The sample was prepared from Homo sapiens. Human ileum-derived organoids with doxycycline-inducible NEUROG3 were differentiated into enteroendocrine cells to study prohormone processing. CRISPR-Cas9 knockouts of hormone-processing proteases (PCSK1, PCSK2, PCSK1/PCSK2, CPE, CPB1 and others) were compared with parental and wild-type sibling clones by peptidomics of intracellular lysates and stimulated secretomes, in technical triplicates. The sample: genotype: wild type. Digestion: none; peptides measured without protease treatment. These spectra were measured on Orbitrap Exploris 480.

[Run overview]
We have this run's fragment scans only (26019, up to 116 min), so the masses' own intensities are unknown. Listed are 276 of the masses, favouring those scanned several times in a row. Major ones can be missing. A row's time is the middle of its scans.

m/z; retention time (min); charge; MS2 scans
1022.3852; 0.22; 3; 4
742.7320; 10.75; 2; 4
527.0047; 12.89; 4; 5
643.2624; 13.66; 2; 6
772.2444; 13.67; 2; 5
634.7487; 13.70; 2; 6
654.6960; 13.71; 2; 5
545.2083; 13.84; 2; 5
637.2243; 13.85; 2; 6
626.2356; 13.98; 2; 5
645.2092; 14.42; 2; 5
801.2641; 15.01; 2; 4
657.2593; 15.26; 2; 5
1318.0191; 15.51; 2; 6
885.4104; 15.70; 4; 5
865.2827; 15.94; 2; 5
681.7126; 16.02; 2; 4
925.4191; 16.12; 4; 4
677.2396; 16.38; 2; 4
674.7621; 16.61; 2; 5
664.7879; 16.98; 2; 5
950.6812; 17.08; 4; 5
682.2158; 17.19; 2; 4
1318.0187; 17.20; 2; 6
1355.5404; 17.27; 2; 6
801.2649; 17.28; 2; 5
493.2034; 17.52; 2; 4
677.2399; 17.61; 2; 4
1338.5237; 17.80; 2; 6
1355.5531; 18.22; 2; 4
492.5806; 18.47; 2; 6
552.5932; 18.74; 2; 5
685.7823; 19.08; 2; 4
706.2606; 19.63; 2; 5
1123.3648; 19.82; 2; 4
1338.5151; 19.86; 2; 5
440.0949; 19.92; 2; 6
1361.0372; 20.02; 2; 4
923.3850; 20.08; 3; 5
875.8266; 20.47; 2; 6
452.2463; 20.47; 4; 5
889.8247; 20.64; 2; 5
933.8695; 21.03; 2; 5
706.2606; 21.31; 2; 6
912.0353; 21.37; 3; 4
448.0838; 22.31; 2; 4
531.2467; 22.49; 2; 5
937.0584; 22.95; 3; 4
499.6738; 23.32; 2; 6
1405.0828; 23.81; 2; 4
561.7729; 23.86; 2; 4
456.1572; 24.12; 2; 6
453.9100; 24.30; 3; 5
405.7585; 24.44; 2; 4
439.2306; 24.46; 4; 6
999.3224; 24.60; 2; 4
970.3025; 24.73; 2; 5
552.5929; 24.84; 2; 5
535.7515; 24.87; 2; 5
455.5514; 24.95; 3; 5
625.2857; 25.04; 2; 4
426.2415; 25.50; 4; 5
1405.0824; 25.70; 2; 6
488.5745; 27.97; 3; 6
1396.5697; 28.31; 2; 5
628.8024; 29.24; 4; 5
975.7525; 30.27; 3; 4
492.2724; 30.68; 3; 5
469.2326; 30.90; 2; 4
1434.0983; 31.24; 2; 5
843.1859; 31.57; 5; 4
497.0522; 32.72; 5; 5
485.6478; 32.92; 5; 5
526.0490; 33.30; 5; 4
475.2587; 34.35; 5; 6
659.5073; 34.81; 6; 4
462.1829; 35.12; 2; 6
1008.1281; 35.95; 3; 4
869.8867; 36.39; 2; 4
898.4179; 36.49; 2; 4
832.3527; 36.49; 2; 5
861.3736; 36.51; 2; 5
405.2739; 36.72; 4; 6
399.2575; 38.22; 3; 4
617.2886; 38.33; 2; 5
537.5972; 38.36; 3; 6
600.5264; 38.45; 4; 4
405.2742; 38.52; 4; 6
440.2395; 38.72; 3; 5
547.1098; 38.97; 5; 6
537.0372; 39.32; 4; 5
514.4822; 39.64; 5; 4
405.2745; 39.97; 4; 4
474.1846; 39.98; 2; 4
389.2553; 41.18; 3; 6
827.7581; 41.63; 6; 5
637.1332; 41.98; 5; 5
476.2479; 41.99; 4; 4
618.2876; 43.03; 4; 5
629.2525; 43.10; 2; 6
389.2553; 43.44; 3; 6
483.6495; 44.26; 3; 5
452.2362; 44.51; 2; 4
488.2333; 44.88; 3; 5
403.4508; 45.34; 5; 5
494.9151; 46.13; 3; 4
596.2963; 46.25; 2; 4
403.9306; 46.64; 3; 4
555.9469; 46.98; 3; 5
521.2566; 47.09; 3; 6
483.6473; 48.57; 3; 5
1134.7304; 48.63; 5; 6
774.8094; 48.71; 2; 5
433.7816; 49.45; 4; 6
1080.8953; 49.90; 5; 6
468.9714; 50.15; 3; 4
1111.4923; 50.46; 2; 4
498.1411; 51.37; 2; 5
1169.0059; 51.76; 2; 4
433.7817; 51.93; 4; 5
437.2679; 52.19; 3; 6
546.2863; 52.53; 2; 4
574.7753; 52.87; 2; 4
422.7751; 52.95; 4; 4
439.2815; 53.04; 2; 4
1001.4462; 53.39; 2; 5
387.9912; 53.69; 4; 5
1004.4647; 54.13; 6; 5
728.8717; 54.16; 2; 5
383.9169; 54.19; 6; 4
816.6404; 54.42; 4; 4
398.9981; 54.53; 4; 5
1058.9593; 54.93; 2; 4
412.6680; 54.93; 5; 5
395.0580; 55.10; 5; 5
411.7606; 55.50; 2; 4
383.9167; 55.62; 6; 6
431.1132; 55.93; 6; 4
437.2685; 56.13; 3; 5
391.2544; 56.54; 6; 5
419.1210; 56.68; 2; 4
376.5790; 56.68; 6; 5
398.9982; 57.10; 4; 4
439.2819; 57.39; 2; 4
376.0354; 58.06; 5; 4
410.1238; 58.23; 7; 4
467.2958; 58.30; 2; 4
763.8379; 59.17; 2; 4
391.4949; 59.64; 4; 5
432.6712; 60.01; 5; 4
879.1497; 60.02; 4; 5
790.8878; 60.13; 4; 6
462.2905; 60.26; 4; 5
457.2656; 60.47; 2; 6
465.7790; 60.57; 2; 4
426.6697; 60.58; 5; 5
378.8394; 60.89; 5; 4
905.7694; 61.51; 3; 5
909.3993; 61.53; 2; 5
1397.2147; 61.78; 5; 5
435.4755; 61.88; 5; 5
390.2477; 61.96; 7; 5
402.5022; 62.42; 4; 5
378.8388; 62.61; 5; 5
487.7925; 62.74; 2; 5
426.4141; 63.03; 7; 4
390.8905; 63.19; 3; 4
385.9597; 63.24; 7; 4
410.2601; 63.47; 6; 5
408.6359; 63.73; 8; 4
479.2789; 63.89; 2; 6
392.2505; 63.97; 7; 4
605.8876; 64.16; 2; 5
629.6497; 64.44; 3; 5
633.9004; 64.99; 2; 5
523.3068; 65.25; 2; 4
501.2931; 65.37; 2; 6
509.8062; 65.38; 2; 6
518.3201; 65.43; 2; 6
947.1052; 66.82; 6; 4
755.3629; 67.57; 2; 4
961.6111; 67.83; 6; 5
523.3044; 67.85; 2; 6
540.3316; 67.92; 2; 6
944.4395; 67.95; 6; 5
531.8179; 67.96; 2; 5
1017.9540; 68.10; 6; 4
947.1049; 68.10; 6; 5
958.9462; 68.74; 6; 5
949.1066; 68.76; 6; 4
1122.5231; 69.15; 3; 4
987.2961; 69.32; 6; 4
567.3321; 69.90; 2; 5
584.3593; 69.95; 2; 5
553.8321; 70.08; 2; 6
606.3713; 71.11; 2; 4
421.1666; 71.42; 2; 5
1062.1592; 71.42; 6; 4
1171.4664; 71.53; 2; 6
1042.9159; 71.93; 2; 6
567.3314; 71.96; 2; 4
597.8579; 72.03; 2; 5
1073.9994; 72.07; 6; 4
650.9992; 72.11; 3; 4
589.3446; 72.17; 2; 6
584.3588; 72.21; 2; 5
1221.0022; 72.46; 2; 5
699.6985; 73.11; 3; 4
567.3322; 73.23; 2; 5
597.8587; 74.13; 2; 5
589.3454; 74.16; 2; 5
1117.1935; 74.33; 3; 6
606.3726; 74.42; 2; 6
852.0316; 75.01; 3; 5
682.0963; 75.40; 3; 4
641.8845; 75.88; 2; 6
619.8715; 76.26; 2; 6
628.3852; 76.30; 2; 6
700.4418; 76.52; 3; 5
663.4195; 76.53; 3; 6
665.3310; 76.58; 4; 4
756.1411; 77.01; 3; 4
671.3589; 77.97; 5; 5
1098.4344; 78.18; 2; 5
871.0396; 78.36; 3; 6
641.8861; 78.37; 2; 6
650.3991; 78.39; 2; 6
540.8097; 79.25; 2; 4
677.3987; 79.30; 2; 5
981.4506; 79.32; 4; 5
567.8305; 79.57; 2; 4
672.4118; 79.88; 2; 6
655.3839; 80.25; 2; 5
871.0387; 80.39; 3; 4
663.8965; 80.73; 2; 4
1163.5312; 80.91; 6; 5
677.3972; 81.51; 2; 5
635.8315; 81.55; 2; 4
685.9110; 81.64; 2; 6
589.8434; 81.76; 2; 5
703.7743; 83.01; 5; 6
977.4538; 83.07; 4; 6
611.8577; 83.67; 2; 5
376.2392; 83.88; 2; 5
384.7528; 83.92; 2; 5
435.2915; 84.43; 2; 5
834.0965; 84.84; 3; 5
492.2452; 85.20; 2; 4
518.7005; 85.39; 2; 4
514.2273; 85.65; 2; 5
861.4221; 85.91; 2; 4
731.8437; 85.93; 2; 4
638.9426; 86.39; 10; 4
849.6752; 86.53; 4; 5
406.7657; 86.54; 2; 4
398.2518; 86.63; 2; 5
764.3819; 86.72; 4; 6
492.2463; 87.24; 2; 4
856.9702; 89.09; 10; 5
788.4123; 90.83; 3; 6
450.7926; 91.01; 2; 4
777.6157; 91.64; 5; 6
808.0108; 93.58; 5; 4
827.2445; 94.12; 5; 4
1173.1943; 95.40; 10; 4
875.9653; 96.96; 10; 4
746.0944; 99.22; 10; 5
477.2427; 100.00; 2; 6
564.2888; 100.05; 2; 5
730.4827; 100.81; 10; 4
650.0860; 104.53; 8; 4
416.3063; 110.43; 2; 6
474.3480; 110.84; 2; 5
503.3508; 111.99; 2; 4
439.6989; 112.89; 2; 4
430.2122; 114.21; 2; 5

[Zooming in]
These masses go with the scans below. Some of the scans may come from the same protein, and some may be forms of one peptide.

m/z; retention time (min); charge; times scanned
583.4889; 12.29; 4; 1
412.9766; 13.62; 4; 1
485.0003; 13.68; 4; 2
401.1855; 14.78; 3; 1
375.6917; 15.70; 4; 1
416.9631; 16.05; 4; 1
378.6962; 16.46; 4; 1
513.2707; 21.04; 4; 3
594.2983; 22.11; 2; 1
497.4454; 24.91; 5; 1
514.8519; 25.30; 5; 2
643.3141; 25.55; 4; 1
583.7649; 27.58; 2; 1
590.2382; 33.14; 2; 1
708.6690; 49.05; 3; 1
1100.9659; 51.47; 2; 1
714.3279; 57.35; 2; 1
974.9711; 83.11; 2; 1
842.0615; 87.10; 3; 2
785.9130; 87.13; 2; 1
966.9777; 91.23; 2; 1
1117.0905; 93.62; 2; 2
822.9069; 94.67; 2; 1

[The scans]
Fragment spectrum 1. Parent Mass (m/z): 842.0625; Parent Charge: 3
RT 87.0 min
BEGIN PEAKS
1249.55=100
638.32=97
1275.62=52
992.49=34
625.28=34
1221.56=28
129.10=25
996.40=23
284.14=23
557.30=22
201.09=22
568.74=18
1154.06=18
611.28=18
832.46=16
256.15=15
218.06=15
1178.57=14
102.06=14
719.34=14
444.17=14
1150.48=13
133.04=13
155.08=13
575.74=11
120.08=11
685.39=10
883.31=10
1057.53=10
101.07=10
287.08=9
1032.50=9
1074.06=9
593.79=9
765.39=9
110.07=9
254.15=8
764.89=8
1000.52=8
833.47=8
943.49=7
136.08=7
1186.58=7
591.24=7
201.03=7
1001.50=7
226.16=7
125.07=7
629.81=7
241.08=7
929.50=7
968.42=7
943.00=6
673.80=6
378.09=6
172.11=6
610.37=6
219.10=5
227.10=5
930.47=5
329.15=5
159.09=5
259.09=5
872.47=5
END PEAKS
Assigned peaks:
  101.07 imm. Q
  102.06 imm. E
  120.08 imm. F
  133.04 imm. C(cam)
  155.08 internal-PG
  159.09 imm. W
  201.09 y2-H2O
  218.06 b2
  219.10 y2
  226.16 internal-KP
  254.15 internal-PGV
  256.15 internal-PW-CO
  284.14 internal-PW
  329.15 y3-H2O
  378.09 b3
  444.17 internal-PWC(cam)
  557.30 y5
  575.74 b10²⁺
  591.24 internal-PWC(cam)F
  625.28 b11²⁺
  629.81 y10-NH3²⁺
  638.32 y10²⁺
  673.80 b12²⁺
  685.39 y6
  719.34 internal-PWC(cam)FK
  764.89 y13²⁺
  765.39 y13²⁺ iso1
  832.46 y7
  883.31 b7
  943.00 y16²⁺
  968.42 a8
  992.49 y8
  996.40 b8
  1000.52 y17²⁺
  1150.48 b10
  1154.06 y19²⁺
  1178.57 y9
  1221.56 a11
  1249.55 b11
  1275.62 y10
Putative peptide: GC(cam)C(cam)FDSRIPGVPWC(cam)FKPLQEA - 0.99

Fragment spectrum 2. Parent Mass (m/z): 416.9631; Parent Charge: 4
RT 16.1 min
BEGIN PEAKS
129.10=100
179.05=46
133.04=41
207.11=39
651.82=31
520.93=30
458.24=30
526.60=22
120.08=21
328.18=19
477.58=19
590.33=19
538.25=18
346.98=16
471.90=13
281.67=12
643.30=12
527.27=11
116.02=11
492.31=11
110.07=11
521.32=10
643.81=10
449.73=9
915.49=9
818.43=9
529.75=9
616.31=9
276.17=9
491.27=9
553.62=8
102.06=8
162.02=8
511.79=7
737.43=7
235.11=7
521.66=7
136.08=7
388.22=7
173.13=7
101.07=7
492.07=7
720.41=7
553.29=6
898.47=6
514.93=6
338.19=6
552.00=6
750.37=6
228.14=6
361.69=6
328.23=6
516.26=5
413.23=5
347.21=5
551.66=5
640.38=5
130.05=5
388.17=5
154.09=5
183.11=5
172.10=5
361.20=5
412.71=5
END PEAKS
Assigned peaks:
  101.07 imm. Q
  120.08 imm. F
  133.04 imm. C(cam)
  179.05 y1
  207.11 a2
  228.14 internal-AGV
  235.11 b2
  347.21 internal-FKA
  388.17 internal-AGVC(cam)
  412.71 parent-NH3⁴⁺
  449.73 y8-NH3²⁺
  458.24 y8²⁺
  477.58 y13³⁺
  491.27 b5
  526.60 y14³⁺
  529.75 y9-NH3²⁺
  538.25 y9²⁺
  590.33 b6
  616.31 y11²⁺
  640.38 internal-PKKSAQ
  643.30 y12-NH3²⁺
  651.82 y12²⁺
  750.37 b7
  818.43 y7
  898.47 y8-NH3
  915.49 y8
Putative peptide: SFKAGVC(cam)PPKKSAQC(cam) - 0.99

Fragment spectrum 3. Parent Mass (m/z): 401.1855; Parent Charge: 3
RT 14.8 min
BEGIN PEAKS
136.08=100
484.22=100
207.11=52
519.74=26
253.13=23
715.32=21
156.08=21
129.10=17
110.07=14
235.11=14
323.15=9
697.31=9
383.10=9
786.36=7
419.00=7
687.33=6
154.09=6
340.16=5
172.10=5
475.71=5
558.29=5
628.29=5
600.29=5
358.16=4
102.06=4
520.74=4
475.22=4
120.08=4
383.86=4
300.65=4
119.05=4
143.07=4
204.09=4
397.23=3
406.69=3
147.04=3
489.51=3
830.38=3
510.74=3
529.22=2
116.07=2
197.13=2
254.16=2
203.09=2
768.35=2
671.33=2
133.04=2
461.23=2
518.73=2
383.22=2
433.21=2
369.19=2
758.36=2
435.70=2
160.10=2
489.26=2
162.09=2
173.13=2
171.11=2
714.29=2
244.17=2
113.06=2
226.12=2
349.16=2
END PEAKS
Assigned peaks:
  110.07 imm. H
  133.04 imm. C(cam)
  136.08 imm. Y
  156.08 y1
  207.11 a2
  235.11 b2
  253.13 y2
  254.16 internal-PR
  323.15 y8³⁺
  340.16 y3
  369.19 internal-PRD
  435.70 y7²⁺
  475.22 b8²⁺
  475.71 y8-NH3²⁺
  484.22 y8²⁺
  510.74 y9-H2O²⁺
  519.74 y9²⁺
  529.22 internal-PRDC(cam)
  628.29 internal-PRDC(cam)V
  714.29 y6
  715.32 internal-PRDC(cam)VS
Putative peptide: YAPRDC(cam)VSPH - 0.99

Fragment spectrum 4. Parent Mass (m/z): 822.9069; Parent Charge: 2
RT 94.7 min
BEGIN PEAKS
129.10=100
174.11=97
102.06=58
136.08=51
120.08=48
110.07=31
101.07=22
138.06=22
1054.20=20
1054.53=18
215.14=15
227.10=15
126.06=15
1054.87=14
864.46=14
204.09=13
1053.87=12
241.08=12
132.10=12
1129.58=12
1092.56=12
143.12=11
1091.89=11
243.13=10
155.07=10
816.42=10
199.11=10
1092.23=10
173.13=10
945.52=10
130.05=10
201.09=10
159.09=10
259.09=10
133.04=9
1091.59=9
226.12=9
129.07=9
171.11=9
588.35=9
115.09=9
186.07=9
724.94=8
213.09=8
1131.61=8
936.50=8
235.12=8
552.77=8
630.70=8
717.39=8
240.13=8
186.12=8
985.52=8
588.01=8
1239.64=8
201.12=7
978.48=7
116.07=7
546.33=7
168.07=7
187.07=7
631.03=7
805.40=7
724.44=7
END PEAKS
Assigned peaks: -
Putative peptide: unidentified

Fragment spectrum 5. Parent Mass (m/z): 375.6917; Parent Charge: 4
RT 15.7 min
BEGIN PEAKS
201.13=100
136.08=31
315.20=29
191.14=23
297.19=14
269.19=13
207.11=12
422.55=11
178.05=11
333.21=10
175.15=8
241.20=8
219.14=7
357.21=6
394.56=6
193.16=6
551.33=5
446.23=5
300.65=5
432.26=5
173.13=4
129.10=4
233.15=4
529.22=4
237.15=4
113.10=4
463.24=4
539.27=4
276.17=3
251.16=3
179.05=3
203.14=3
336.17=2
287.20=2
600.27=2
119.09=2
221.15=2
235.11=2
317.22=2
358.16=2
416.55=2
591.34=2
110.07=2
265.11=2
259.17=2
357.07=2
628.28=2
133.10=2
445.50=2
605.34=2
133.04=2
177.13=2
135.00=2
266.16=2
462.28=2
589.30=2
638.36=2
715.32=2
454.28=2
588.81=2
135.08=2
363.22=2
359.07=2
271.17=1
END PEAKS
Compared with scan 3, the neutral mass is about 298.20 Da heavier. Shared peaks include scan 3's b2. Moved by the same mass, divided by the ion's charge: scan 3's y1 to 454.28 (y4 here), y2 to 551.33 (y5 here), y3 to 638.36 (y6 here), y8³⁺ to 422.55 (y11³⁺ here).
Assigned peaks:
  110.07 imm. H
  133.04 imm. C(cam)
  136.08 imm. Y
  207.11 a2
  235.11 b2
  276.17 y5²⁺
  317.22 y3
  422.55 y11³⁺
  446.23 y12³⁺
  454.28 y4
  551.33 y5
  638.36 y6
Putative peptide: YAPRDC(cam)VSPHKVA - 0.99

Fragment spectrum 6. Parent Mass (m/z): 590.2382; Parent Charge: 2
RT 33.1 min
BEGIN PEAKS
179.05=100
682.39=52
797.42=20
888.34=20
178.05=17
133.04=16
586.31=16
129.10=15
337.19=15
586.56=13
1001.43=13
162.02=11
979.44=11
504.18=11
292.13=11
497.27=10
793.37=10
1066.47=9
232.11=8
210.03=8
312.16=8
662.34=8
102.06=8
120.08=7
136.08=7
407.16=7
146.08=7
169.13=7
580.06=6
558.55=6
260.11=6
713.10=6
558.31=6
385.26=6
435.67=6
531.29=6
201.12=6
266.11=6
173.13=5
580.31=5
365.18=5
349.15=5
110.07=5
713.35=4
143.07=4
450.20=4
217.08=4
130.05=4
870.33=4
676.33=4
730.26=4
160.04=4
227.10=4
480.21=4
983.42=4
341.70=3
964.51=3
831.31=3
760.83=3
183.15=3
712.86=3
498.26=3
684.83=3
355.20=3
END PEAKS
Assigned peaks:
  102.06 imm. E
  133.04 a1
  179.05 y1
  232.11 a2
  260.11 b2
  292.13 y2
  349.15 y3
  450.20 y4
  498.26 internal-PETGL
  504.18 b4
  870.33 b8-H2O
  888.34 b8
  983.42 b9-H2O
  1001.43 b9
Putative peptide: C(cam)VEDPETGLC(cam) - 0.99

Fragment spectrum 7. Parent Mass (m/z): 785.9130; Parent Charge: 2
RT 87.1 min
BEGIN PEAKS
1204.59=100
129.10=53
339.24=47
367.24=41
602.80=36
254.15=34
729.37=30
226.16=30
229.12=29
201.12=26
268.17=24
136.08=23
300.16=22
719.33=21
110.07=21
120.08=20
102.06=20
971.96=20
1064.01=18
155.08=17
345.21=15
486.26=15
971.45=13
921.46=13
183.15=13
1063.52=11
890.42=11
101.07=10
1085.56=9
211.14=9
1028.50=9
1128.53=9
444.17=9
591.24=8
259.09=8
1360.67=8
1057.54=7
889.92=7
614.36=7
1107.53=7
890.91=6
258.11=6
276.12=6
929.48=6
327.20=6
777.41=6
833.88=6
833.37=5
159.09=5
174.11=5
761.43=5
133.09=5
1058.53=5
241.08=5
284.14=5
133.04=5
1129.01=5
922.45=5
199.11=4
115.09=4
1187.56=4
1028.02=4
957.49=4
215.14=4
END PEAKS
Assigned peaks:
  101.07 imm. Q
  102.06 imm. E
  120.08 imm. F
  133.04 imm. C(cam)
  159.09 imm. W
  183.15 a2
  211.14 b2
  254.15 internal-PGV
  258.11 y2-H2O
  259.09 y2-NH3
  268.17 b3
  276.12 y2
  339.24 a4
  367.24 b4
  444.17 internal-PWC(cam)
  486.26 y4
  602.80 y9²⁺
  614.36 y5
  719.33 internal-PWC(cam)FK
  729.37 y12²⁺
  921.46 y7
  1085.56 b9
  1107.53 y8
  1187.56 y9-NH3
  1204.59 y9
  1360.67 y11
Putative peptide: IPGVPWC(cam)FKPLQE - 0.99

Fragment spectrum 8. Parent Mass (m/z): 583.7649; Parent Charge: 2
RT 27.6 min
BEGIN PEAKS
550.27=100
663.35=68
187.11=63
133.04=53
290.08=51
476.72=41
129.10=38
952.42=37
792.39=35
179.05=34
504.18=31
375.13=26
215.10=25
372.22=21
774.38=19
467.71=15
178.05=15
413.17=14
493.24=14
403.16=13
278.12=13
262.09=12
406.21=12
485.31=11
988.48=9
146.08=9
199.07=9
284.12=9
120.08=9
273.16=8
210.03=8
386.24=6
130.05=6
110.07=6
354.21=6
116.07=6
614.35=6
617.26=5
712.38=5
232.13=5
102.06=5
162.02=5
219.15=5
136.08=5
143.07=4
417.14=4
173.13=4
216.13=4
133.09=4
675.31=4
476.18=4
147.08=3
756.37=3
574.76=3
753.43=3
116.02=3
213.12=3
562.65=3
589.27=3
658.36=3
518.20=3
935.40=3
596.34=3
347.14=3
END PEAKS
Assigned peaks:
  102.06 imm. E
  133.04 imm. C(cam)
  179.05 y1
  187.11 a2
  215.10 b2
  216.13 internal-SK
  262.09 internal-C(cam)E-CO
  273.16 internal-GSK
  278.12 y2
  290.08 internal-C(cam)E
  347.14 a3
  372.22 internal-GSKV
  375.13 b3
  386.24 internal-IGSK
  403.16 internal-C(cam)EI
  406.21 y3
  467.71 y8-H2O²⁺
  476.18 a4
  476.72 y8²⁺
  493.24 y4
  504.18 b4
  550.27 y5
  574.76 parent-H2O²⁺
  589.27 a5
  617.26 b5
  663.35 y6
  774.38 y7-H2O
  792.39 y7
  935.40 y8-NH3
  952.42 y8
  988.48 b9
Putative peptide: DVC(cam)EIGSKVC(cam) - 0.99

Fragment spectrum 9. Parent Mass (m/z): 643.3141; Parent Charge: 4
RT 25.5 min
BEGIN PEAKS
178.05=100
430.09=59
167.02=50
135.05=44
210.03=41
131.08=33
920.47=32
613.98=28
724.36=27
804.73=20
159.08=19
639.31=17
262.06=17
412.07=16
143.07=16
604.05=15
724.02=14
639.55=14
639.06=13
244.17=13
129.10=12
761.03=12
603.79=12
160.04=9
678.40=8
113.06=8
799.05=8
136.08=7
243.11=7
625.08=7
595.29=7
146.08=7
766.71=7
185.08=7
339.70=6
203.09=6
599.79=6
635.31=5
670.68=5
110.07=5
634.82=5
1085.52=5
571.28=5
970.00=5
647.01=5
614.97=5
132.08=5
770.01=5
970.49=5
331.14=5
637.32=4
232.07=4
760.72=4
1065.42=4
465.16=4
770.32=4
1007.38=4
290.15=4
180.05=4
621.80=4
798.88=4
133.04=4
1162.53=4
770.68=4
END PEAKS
Assigned peaks:
  110.07 imm. H
  129.10 y1-H2O
  131.08 a2
  133.04 imm. C(cam)
  136.08 imm. Y
  159.08 b2
  244.17 y2
  331.14 internal-C(cam)AV
  339.70 y6²⁺
  603.79 y21⁴⁺
  604.05 y21⁴⁺ iso1
  613.98 y16³⁺
  639.06 parent-NH3⁴⁺
  639.31 parent-NH3⁴⁺ iso1
  639.55 parent-NH3⁴⁺ iso2
  647.01 y17³⁺
  670.68 y18³⁺
  678.40 y6
  724.02 y19³⁺
  724.36 y19³⁺ iso1
  766.71 y20³⁺
  804.73 y21³⁺
  920.47 y16²⁺
  970.00 y17²⁺
  1085.52 y19²⁺
Putative peptide: SANQC(cam)AVPAKDRVDC(cam)GYPHVTPK - 0.90

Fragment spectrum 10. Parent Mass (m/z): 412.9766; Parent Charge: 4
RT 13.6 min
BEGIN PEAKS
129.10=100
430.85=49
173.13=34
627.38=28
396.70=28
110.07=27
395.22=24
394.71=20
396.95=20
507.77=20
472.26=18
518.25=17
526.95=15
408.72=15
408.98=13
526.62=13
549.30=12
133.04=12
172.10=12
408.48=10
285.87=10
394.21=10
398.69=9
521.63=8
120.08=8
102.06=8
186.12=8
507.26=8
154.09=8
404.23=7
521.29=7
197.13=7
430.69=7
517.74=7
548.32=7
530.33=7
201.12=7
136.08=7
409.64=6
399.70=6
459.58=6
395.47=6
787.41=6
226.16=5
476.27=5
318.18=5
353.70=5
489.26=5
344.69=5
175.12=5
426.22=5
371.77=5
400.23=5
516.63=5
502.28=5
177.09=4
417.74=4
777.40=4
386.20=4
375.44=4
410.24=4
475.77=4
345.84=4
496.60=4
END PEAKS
Assigned peaks:
  120.08 imm. F
  133.04 imm. C(cam)
  177.09 y2
  318.18 b6²⁺
  344.69 b7-H2O²⁺
  353.70 b7²⁺
  394.21 y7²⁺
  404.23 internal-FKAG
  408.48 parent-H2O⁴⁺
  408.72 parent-NH3⁴⁺
  408.98 parent-NH3⁴⁺ iso1
  459.58 y13³⁺
  472.26 y9²⁺
  502.28 y14³⁺
  507.26 b5
  507.77 y10²⁺
  521.29 y15³⁺
  521.63 y15³⁺ iso1
  530.33 y5
  627.38 y6
  787.41 y7
Putative peptide: SGKSFKAGVC(cam)PPKKSA - 0.99

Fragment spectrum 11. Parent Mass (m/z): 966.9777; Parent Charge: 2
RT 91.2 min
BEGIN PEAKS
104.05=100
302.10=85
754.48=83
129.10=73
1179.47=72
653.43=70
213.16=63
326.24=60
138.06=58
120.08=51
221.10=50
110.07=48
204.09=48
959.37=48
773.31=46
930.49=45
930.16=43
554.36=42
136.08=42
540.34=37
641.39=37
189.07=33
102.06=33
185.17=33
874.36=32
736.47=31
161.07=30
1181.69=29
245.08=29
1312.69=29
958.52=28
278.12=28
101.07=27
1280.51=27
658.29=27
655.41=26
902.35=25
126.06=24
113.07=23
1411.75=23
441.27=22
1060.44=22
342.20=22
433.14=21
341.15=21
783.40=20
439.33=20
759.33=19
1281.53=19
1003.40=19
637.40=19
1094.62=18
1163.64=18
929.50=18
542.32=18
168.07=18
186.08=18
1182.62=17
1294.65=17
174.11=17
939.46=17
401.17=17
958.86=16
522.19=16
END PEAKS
Assigned peaks:
  101.07 imm. Q
  102.06 imm. E
  104.05 imm. M
  185.17 a2
  213.16 b2
  221.10 y2
  278.12 y3
  302.10 internal-DEG
  326.24 b3
  341.15 internal-PDQ
  342.20 internal-LLD
  401.17 internal-VDEG
  439.33 b4
  441.27 internal-VLLD
  522.19 y5
  554.36 b5
  653.43 b6
  658.29 internal-PDQSMV
  736.47 b7-H2O
  754.48 b7
  1094.62 b10
  1163.64 b11-H2O
  1179.47 y11
  1280.51 y12
  1312.69 b12
  1411.75 b13
Putative peptide: LVLLDVTPDQSMVDEGMA - 0.90

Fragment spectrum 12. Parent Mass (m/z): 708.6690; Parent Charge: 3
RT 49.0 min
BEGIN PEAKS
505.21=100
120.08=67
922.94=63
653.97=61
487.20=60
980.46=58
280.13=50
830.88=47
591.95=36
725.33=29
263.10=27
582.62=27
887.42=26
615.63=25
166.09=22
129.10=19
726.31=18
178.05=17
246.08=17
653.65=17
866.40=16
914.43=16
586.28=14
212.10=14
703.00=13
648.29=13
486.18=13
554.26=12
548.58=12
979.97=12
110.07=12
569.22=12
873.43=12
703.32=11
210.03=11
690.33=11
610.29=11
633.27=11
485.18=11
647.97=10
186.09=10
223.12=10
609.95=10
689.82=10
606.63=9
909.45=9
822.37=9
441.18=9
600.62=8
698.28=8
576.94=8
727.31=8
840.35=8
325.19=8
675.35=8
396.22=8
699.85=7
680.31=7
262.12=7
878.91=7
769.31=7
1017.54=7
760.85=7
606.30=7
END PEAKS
Assigned peaks:
  110.07 imm. H
  120.08 imm. F
  166.09 y1
  262.12 y2-H2O
  263.10 y2-NH3
  280.13 y2
  325.19 internal-PNL
  396.22 internal-IAPN
  441.18 b4
  569.22 b5
  633.27 b11²⁺
  675.35 y6
  689.82 b12²⁺
  698.28 b6
  703.00 parent-NH3³⁺
  725.33 b13²⁺
  769.31 b7
  822.37 b15-NH3²⁺
  830.88 b15²⁺
  840.35 b8
  878.91 b16-NH3²⁺
  887.42 b16²⁺
  914.43 b17-NH3²⁺
  922.94 b17²⁺
  979.97 b18²⁺
Putative peptide: DTSHQEAAC(cam)HKIAPNLANF - 0.99

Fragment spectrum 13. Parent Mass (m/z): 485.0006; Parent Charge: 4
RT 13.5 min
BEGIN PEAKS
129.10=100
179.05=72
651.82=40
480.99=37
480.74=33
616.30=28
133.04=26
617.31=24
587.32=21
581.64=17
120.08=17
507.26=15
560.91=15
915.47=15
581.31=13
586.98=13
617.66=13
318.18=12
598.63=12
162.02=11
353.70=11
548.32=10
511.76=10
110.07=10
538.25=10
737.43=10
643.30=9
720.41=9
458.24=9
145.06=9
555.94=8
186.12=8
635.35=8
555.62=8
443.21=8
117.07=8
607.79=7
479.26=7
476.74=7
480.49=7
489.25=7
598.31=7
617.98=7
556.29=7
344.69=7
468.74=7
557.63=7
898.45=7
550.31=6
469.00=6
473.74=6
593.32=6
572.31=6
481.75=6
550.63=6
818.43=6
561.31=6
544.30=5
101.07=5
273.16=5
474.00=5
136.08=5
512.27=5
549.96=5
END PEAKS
Compared with scan 2, the neutral mass is about 272.15 Da heavier. The peaks in common include that scan's y1, y7, y8, y8²⁺, y9²⁺, y11²⁺ and y12²⁺. Shifted by that mass, divided by the ion's charge: that scan's b2 to 507.26 (b5 here), y14³⁺ to 617.31 (y17³⁺ here).
Assigned peaks:
  101.07 imm. Q
  117.07 a2
  120.08 imm. F
  133.04 imm. C(cam)
  145.06 b2
  179.05 y1
  186.12 internal-GK
  273.16 b3
  318.18 b6²⁺
  344.69 b7-H2O²⁺
  353.70 b7²⁺
  458.24 y8²⁺
  479.26 a5
  480.49 parent-H2O⁴⁺
  480.74 parent-NH3⁴⁺
  480.99 parent-NH3⁴⁺ iso1
  489.25 b5-H2O
  507.26 b5
  511.76 b10²⁺
  538.25 y9²⁺
  544.30 b16³⁺
  555.62 y15³⁺
  586.98 b17³⁺
  587.32 b17³⁺ iso1
  598.31 y16³⁺
  607.79 y11-NH3²⁺
  616.30 y11²⁺
  617.31 y17³⁺
  635.35 b6
  643.30 y12-NH3²⁺
  651.82 y12²⁺
  818.43 y7
  898.45 y8-NH3
  915.47 y8
Putative peptide: SGKSFKAGVC(cam)PPKKSAQC(cam) - 0.99

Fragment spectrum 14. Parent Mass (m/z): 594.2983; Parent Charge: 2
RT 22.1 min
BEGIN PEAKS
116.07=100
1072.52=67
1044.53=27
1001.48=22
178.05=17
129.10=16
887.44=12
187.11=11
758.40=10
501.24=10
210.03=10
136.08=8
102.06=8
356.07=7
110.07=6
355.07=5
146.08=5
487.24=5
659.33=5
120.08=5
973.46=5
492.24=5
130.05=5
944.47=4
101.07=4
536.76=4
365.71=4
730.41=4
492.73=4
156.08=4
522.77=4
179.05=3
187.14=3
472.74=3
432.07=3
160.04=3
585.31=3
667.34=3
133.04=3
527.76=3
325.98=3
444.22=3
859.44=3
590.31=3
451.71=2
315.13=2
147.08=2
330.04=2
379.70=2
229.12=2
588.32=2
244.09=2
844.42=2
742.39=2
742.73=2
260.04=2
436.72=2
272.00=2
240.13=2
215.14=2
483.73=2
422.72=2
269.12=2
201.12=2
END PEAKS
Assigned peaks:
  101.07 imm. Q
  102.06 imm. E
  116.07 y1
  133.04 imm. C(cam)
  187.11 y2
  187.14 a2
  201.12 internal-VE-CO
  215.14 b2
  229.12 internal-VE
  244.09 internal-EGG
  315.13 internal-EGGA
  379.70 b6²⁺
  444.22 b7²⁺
  472.74 b8²⁺
  492.24 b9-H2O²⁺
  492.73 b9-NH3²⁺
  501.24 b9²⁺
  527.76 b10-H2O²⁺
  536.76 b10²⁺
  659.33 b5
  730.41 a6
  758.40 b6
  887.44 b7
  944.47 b8
  973.46 y9
  1001.48 b9
  1044.53 a10
  1072.52 b10
Putative peptide: TLRC(cam)QVEGGAP - 0.99

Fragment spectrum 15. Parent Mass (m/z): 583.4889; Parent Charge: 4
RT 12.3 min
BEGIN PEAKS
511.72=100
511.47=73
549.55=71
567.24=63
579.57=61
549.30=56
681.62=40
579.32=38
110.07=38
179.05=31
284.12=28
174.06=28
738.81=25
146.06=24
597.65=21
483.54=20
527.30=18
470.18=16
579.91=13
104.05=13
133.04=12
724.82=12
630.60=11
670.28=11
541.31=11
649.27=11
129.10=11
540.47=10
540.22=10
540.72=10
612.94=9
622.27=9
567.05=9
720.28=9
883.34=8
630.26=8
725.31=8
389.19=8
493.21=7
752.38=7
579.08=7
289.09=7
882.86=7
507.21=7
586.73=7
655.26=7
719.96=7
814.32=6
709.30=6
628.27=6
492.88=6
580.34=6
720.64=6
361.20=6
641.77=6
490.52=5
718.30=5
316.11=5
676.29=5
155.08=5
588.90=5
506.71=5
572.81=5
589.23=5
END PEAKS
Assigned peaks:
  104.05 imm. M
  110.07 imm. H
  133.04 imm. C(cam)
  146.06 a1
  155.08 internal-PG
  174.06 b1
  179.05 y1
  284.12 y5²⁺
  289.09 b2
  316.11 y2
  389.19 internal-GHPP
  470.18 y4
  490.52 y13³⁺
  506.71 y10²⁺
  511.47 y19⁴⁺
  511.72 b9²⁺
  540.22 y20⁴⁺
  540.47 y20⁴⁺ iso1
  540.72 y20⁴⁺ iso2
  567.24 y5
  586.73 y11²⁺
  588.90 b16³⁺
  630.26 y17³⁺
  630.60 y17³⁺ iso1
  649.27 y18³⁺
  655.26 y12²⁺
  681.62 y19³⁺
  718.30 b20³⁺
  719.96 y20³⁺
  814.32 b15²⁺
  882.86 b16²⁺
Putative peptide: (ac)-MDPGPKGHC(cam)HC(cam)GGHGHPPGHC(cam) - 0.99

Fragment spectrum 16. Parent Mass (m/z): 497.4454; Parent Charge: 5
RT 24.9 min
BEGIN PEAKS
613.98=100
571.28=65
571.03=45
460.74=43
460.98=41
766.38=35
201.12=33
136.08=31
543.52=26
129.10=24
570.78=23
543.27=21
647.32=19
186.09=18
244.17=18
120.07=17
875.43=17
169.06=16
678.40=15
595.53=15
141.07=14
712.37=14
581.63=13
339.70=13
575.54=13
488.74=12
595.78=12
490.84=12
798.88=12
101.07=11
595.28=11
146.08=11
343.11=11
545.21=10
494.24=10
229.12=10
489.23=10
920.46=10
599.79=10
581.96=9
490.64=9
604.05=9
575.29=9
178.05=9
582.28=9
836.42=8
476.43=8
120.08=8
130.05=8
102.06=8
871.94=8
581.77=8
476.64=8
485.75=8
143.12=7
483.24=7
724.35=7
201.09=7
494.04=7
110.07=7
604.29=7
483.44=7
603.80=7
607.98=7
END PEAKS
Compared with scan 9, the neutral mass is about 87.04 Da lighter. Shared peaks include that scan's y2, y6, y6²⁺, y16²⁺ and y16³⁺.
Assigned peaks:
  101.07 imm. Q
  110.07 imm. H
  129.10 y1-H2O
  136.08 imm. Y
  169.06 b2-NH3
  186.09 b2
  244.17 y2
  339.70 y6²⁺
  483.24 y21⁵⁺
  483.44 y21⁵⁺ iso1
  494.04 parent-NH3⁵⁺
  494.24 parent-NH3⁵⁺ iso1
  545.21 b5
  581.63 y15³⁺
  613.98 y16³⁺
  647.32 b12-NH3²⁺
  678.40 y6
  836.42 y14²⁺
  871.94 y15²⁺
  920.46 y16²⁺
Putative peptide: ANQC(cam)AVPAKDRVDC(cam)GYPHVTPK - 0.90

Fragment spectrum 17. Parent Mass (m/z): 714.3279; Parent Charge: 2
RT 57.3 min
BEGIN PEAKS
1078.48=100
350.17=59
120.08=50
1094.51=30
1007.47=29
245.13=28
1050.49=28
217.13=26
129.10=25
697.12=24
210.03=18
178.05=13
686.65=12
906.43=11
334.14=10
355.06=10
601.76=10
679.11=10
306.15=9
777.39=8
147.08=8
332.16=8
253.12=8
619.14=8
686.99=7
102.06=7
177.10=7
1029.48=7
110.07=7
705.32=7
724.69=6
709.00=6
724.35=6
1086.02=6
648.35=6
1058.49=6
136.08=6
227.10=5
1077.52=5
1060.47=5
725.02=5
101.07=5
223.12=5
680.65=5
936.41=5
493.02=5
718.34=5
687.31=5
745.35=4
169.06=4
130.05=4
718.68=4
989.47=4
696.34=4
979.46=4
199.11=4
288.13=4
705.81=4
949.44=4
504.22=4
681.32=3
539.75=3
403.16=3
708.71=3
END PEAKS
Assigned peaks:
  102.06 a1
  120.08 imm. F
  130.05 b1
  169.06 b2-H2O
  217.13 internal-PF-CO
  245.13 internal-PF
  253.12 y2
  306.15 a3
  332.16 y3-H2O
  334.14 b3
  350.17 y3
  403.16 b4-H2O
  539.75 b10²⁺
  648.35 y6
  705.32 parent-H2O²⁺
  705.81 parent-NH3²⁺
  777.39 y7
  906.43 y8
  936.41 b8
  989.47 y9-H2O
  1050.49 a10
  1060.47 b10-H2O
  1078.48 b10
  1094.51 y10
Putative peptide: (ac)-SGFSTEERAAPFS - 0.99

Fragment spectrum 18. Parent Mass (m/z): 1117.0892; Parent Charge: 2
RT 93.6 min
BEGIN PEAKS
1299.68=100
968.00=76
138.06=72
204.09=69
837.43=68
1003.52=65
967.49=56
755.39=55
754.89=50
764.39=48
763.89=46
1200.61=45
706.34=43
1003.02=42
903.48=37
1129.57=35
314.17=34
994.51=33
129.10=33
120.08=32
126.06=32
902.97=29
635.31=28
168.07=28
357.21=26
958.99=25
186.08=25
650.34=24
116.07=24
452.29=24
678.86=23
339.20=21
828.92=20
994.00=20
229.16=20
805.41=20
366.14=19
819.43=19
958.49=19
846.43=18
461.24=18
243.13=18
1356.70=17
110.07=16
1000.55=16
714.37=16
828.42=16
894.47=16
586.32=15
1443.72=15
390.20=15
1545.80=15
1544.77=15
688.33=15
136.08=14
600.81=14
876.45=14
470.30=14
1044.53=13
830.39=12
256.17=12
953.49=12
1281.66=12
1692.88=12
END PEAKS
Assigned peaks:
  116.07 y1
  120.08 imm. F
  229.16 y2
  243.13 internal-LE
  256.17 b3
  314.17 internal-LEA
  339.20 b4-H2O
  357.21 b4
  390.20 internal-FLE
  452.29 b5-H2O
  461.24 internal-FLEA
  470.30 b5
  600.81 b12²⁺
  650.34 b13²⁺
  678.86 b14²⁺
  714.37 b7
  763.89 b16-H2O²⁺
  764.39 b16-NH3²⁺
  837.43 b17-H2O²⁺
  846.43 b17²⁺
  902.97 b18²⁺
  903.48 b18²⁺ iso1
  958.49 b19-H2O²⁺
  958.99 b19-H2O²⁺ iso1
  967.49 b19²⁺
  968.00 b19²⁺ iso1
  994.00 b20-H2O²⁺
  1003.02 b20²⁺
  1003.52 b20²⁺ iso1
  1129.57 b11
  1200.61 b12
  1281.66 b13-H2O
  1299.68 b13
  1356.70 b14
  1544.77 b16
Putative peptide: AALTIDEKGTEAVGSTFLEAIP - 0.99

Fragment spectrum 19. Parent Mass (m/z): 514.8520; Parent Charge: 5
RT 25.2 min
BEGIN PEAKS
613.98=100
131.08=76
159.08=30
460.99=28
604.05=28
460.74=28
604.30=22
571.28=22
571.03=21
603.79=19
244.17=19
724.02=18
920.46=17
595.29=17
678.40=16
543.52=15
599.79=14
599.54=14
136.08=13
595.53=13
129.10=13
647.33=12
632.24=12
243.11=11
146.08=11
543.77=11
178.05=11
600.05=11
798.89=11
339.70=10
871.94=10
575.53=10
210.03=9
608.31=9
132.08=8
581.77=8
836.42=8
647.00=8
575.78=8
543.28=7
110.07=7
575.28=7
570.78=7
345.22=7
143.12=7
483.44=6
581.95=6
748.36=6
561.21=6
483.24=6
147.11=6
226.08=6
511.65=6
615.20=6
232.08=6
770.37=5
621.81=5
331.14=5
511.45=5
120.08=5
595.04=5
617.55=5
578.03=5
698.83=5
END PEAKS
Same neutral mass as scan 9, at another charge and at about the same time. Shared peaks include that scan's b2, y2, y6, y6²⁺, y16²⁺, y16³⁺, y17³⁺ and y19³⁺.
Assigned peaks:
  110.07 imm. H
  129.10 y1-H2O
  131.08 a2
  136.08 imm. Y
  147.11 y1
  159.08 b2
  232.08 internal-C(cam)A
  243.11 internal-NQ
  244.17 y2
  331.14 internal-C(cam)AV
  339.70 y6²⁺
  345.22 y3
  483.24 y21⁵⁺
  483.44 y21⁵⁺ iso1
  511.45 parent-NH3⁵⁺
  511.65 parent-NH3⁵⁺ iso1
  561.21 b5
  613.98 y16³⁺
  632.24 b6
  647.00 y17³⁺
  647.33 y17³⁺ iso1
  678.40 y6
  724.02 y19³⁺
  836.42 y14²⁺
  871.94 y15²⁺
  920.46 y16²⁺
Putative peptide: SANQC(cam)AVPAKDRVDC(cam)GYPHVTPK - 0.99

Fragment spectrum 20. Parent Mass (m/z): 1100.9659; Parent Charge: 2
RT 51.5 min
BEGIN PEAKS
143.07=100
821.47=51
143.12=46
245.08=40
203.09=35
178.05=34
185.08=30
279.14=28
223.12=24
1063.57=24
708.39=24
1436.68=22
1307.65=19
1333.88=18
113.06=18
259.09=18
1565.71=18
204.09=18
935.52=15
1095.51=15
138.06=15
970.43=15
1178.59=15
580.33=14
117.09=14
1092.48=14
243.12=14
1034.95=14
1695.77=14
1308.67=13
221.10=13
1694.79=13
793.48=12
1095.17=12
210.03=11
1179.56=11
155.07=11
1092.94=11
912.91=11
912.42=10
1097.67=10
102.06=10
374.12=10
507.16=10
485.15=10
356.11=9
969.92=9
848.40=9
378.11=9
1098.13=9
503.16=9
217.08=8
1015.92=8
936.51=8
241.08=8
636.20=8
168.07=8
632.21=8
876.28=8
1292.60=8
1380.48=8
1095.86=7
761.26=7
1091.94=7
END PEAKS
Assigned peaks:
  102.06 imm. E
  245.08 y2-H2O
  356.11 internal-DEE-H2O
  374.12 internal-DEE
  378.11 y3
  503.16 internal-DEEE
  507.16 y4
  580.33 b4
  636.20 y5
  708.39 b5
  821.47 b6
  876.28 y7-H2O
  912.42 b14²⁺
  935.52 b7
  969.92 b15²⁺
  970.43 b15²⁺ iso1
  1063.57 b8
  1091.94 parent-H2O²⁺
  1178.59 b9
  1307.65 b10
  1380.48 y11
  1436.68 b11
  1565.71 b12
  1694.79 b13
Putative peptide: LRYFQINQDEEEEEDED - 0.99

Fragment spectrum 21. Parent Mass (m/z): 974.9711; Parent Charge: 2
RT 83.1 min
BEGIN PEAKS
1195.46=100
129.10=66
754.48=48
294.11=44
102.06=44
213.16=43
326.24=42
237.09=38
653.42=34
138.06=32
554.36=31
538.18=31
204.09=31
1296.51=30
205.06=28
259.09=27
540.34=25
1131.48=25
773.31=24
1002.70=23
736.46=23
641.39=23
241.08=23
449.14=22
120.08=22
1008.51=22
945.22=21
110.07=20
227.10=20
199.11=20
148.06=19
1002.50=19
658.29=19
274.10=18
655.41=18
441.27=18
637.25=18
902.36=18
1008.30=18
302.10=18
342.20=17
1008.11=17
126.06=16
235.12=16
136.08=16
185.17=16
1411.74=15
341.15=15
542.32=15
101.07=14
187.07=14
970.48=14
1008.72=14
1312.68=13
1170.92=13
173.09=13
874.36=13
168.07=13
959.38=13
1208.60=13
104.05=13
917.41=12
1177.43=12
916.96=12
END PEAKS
Compared with scan 11, the neutral mass is about 15.99 Da heavier. Shared peaks include that scan's b2, b3, b5, b6, b7, b12 and b13. Shifted by that mass: that scan's y3 to 294.11, y5 to 538.18, y11 to 1195.46, y12 to 1296.51.
Assigned peaks:
  101.07 imm. Q
  102.06 imm. E
  104.05 imm. M
  173.09 y2-CH4SO
  185.17 a2
  213.16 b2
  237.09 y2
  294.11 y3
  302.10 internal-DEG
  326.24 b3
  341.15 internal-PDQ
  342.20 internal-LLD
  441.27 internal-VLLD
  449.14 internal-DEGM(ox)
  538.18 y5
  554.36 b5
  637.25 y6
  653.42 b6
  658.29 internal-PDQSMV
  736.46 b7-H2O
  754.48 b7
  1195.46 y11
  1296.51 y12
  1312.68 b12
  1411.74 b13
Putative peptide: LVLLDVTPDQSMVDEGM(ox)A - 0.99

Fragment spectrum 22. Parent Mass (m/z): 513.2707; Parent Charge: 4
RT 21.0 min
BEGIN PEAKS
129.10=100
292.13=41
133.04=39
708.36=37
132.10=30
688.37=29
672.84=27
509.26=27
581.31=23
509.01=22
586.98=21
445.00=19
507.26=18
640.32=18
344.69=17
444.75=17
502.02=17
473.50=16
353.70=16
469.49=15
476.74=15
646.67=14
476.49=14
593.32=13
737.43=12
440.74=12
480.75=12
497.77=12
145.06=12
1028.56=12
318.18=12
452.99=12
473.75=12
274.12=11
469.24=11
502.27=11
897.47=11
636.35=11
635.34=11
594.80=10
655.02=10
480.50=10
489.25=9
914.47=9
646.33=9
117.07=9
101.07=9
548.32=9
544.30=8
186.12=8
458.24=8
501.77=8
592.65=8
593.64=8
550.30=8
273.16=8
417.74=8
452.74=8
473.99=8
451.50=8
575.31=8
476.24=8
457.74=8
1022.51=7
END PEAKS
Against scan 13, this peptide measures about 113.08 Da heavier. Shared peaks include scan 13's b2, b3, b5, b6, b6²⁺, b7²⁺, b16³⁺ and b17³⁺. Moved by the same mass, divided by the ion's charge: scan 13's y1 to 292.13 (y2 here), y8 to 1028.56 (y9 here), y9²⁺ to 594.80 (y10²⁺ here), y11²⁺ to 672.84 (y12²⁺ here), y12²⁺ to 708.36 (y13²⁺ here).
Assigned peaks:
  101.07 imm. Q
  117.07 a2
  132.10 y1
  133.04 imm. C(cam)
  145.06 b2
  186.12 internal-GK
  273.16 b3
  274.12 y2-H2O
  292.13 y2
  318.18 b6²⁺
  344.69 b7-H2O²⁺
  353.70 b7²⁺
  457.74 y8-NH3²⁺
  458.24 y8-NH3²⁺ iso1
  489.25 b5-H2O
  507.26 b5
  509.01 parent-NH3⁴⁺
  509.26 parent-NH3⁴⁺ iso1
  544.30 b16³⁺
  586.98 b17³⁺
  593.32 y16³⁺
  594.80 y10²⁺
  635.34 b6
  640.32 b18³⁺
  655.02 y18³⁺
  672.84 y12²⁺
  688.37 b7-H2O
  708.36 y13²⁺
  914.47 y8-NH3
  1022.51 b10
  1028.56 y9
Putative peptide: SGKSFKAGVC(cam)PPKKSAQC(cam)L - 0.99

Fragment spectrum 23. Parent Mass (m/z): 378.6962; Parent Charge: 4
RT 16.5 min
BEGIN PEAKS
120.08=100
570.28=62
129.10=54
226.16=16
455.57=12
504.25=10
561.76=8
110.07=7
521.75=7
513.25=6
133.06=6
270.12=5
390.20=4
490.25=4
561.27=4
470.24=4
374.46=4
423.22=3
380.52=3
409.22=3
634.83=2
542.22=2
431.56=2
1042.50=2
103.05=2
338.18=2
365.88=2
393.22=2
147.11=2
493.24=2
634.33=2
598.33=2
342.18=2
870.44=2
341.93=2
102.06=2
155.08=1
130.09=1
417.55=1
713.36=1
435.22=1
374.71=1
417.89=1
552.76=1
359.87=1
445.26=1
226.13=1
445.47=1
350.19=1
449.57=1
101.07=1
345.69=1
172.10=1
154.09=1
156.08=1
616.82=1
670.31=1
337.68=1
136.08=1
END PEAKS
Assigned peaks:
  101.07 imm. Q
  110.07 imm. H
  120.08 imm. F
  133.06 y1
  155.08 internal-PG
  226.16 internal-PK
  270.12 y2
  338.18 internal-SLH
  341.93 y13⁴⁺
  342.18 y13⁴⁺ iso1
  380.52 y11³⁺
  423.22 y12³⁺
  455.57 y13³⁺
  470.24 y4
  493.24 y9²⁺
  521.75 y10²⁺
  542.22 internal-PGGSQD
  561.27 y11-H2O²⁺
  561.76 y11-NH3²⁺
  570.28 y11²⁺
  598.33 y5
  634.33 y12²⁺
  634.83 y12²⁺ iso1
  713.36 y6
  1042.50 y10
Putative peptide: FPKPGGSQDKSLHN - 0.99

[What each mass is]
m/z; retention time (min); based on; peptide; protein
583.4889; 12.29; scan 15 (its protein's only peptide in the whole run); (ac)-MDPGPKGHC(cam)HC(cam)GGHGHPPGHC(cam); PHGR1 (rests on one peptide)
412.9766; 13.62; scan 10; SGKSFKAGVC(cam)PPKKSA; SLPI
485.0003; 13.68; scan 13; SGKSFKAGVC(cam)PPKKSAQC(cam); SLPI
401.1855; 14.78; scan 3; YAPRDC(cam)VSPH; B4GALT1
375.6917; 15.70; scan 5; YAPRDC(cam)VSPHKVA; B4GALT1
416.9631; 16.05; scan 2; SFKAGVC(cam)PPKKSAQC(cam); SLPI
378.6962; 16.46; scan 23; FPKPGGSQDKSLHN; SCG3
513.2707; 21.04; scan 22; SGKSFKAGVC(cam)PPKKSAQC(cam)L; SLPI
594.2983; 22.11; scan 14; TLRC(cam)QVEGGAP; ICAM1
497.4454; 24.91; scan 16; ANQC(cam)AVPAKDRVDC(cam)GYPHVTPK; TFF3
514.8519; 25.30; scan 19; SANQC(cam)AVPAKDRVDC(cam)GYPHVTPK; TFF3
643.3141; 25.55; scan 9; SANQC(cam)AVPAKDRVDC(cam)GYPHVTPK; TFF3
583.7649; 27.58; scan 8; DVC(cam)EIGSKVC(cam); PPA1
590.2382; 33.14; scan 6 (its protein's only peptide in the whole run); C(cam)VEDPETGLC(cam); PLEC (rests on one peptide)
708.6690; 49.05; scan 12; DTSHQEAAC(cam)HKIAPNLANF; SERPINA1 of Bos taurus, a contaminant
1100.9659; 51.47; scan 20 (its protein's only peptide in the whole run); LRYFQINQDEEEEEDED; RPL22 (rests on one peptide)
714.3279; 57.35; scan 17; (ac)-SGFSTEERAAPFS; PPA1
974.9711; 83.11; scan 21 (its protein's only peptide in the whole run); LVLLDVTPDQSMVDEGM(ox)A; IARS1 (rests on one peptide)
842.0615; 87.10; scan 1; GC(cam)C(cam)FDSRIPGVPWC(cam)FKPLQEA; TFF3
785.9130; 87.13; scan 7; IPGVPWC(cam)FKPLQE; TFF3
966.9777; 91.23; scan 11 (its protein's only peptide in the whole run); LVLLDVTPDQSMVDEGMA; IARS1 (rests on one peptide)
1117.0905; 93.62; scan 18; AALTIDEKGTEAVGSTFLEAIP; SERPINA1 of Bos taurus, a contaminant
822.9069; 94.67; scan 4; not assigned; -

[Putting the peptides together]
- Scans 1, 7, 9, 16 and 19: 4 peptides of Trefoil factor 3 (TFF3, Q07654). These scans cover residues 28-50 and 56-76 of its 80 residues.
- Scans 2, 10, 13 and 22: 4 peptides of Antileukoproteinase (SLPI, P03973). These scans cover residues 26-44 of its 132 residues.
- Scans 3 and 5: 2 peptides of Beta-1,4-galactosyltransferase 1 (B4GALT1, P15291). These scans cover residues 167-179 of its 398 residues.
- Scans 8 and 17: 2 peptides of Inorganic pyrophosphatase (PPA1, Q15181). These scans cover residues 2-14 and 121-130 of its 289 residues.
- Scans 12 and 18: 2 peptides of Alpha-1-antiproteinase (SERPINA1, P34955, Bos taurus), a common contaminant. These scans cover residues 37-55 and 358-379 of its 416 residues.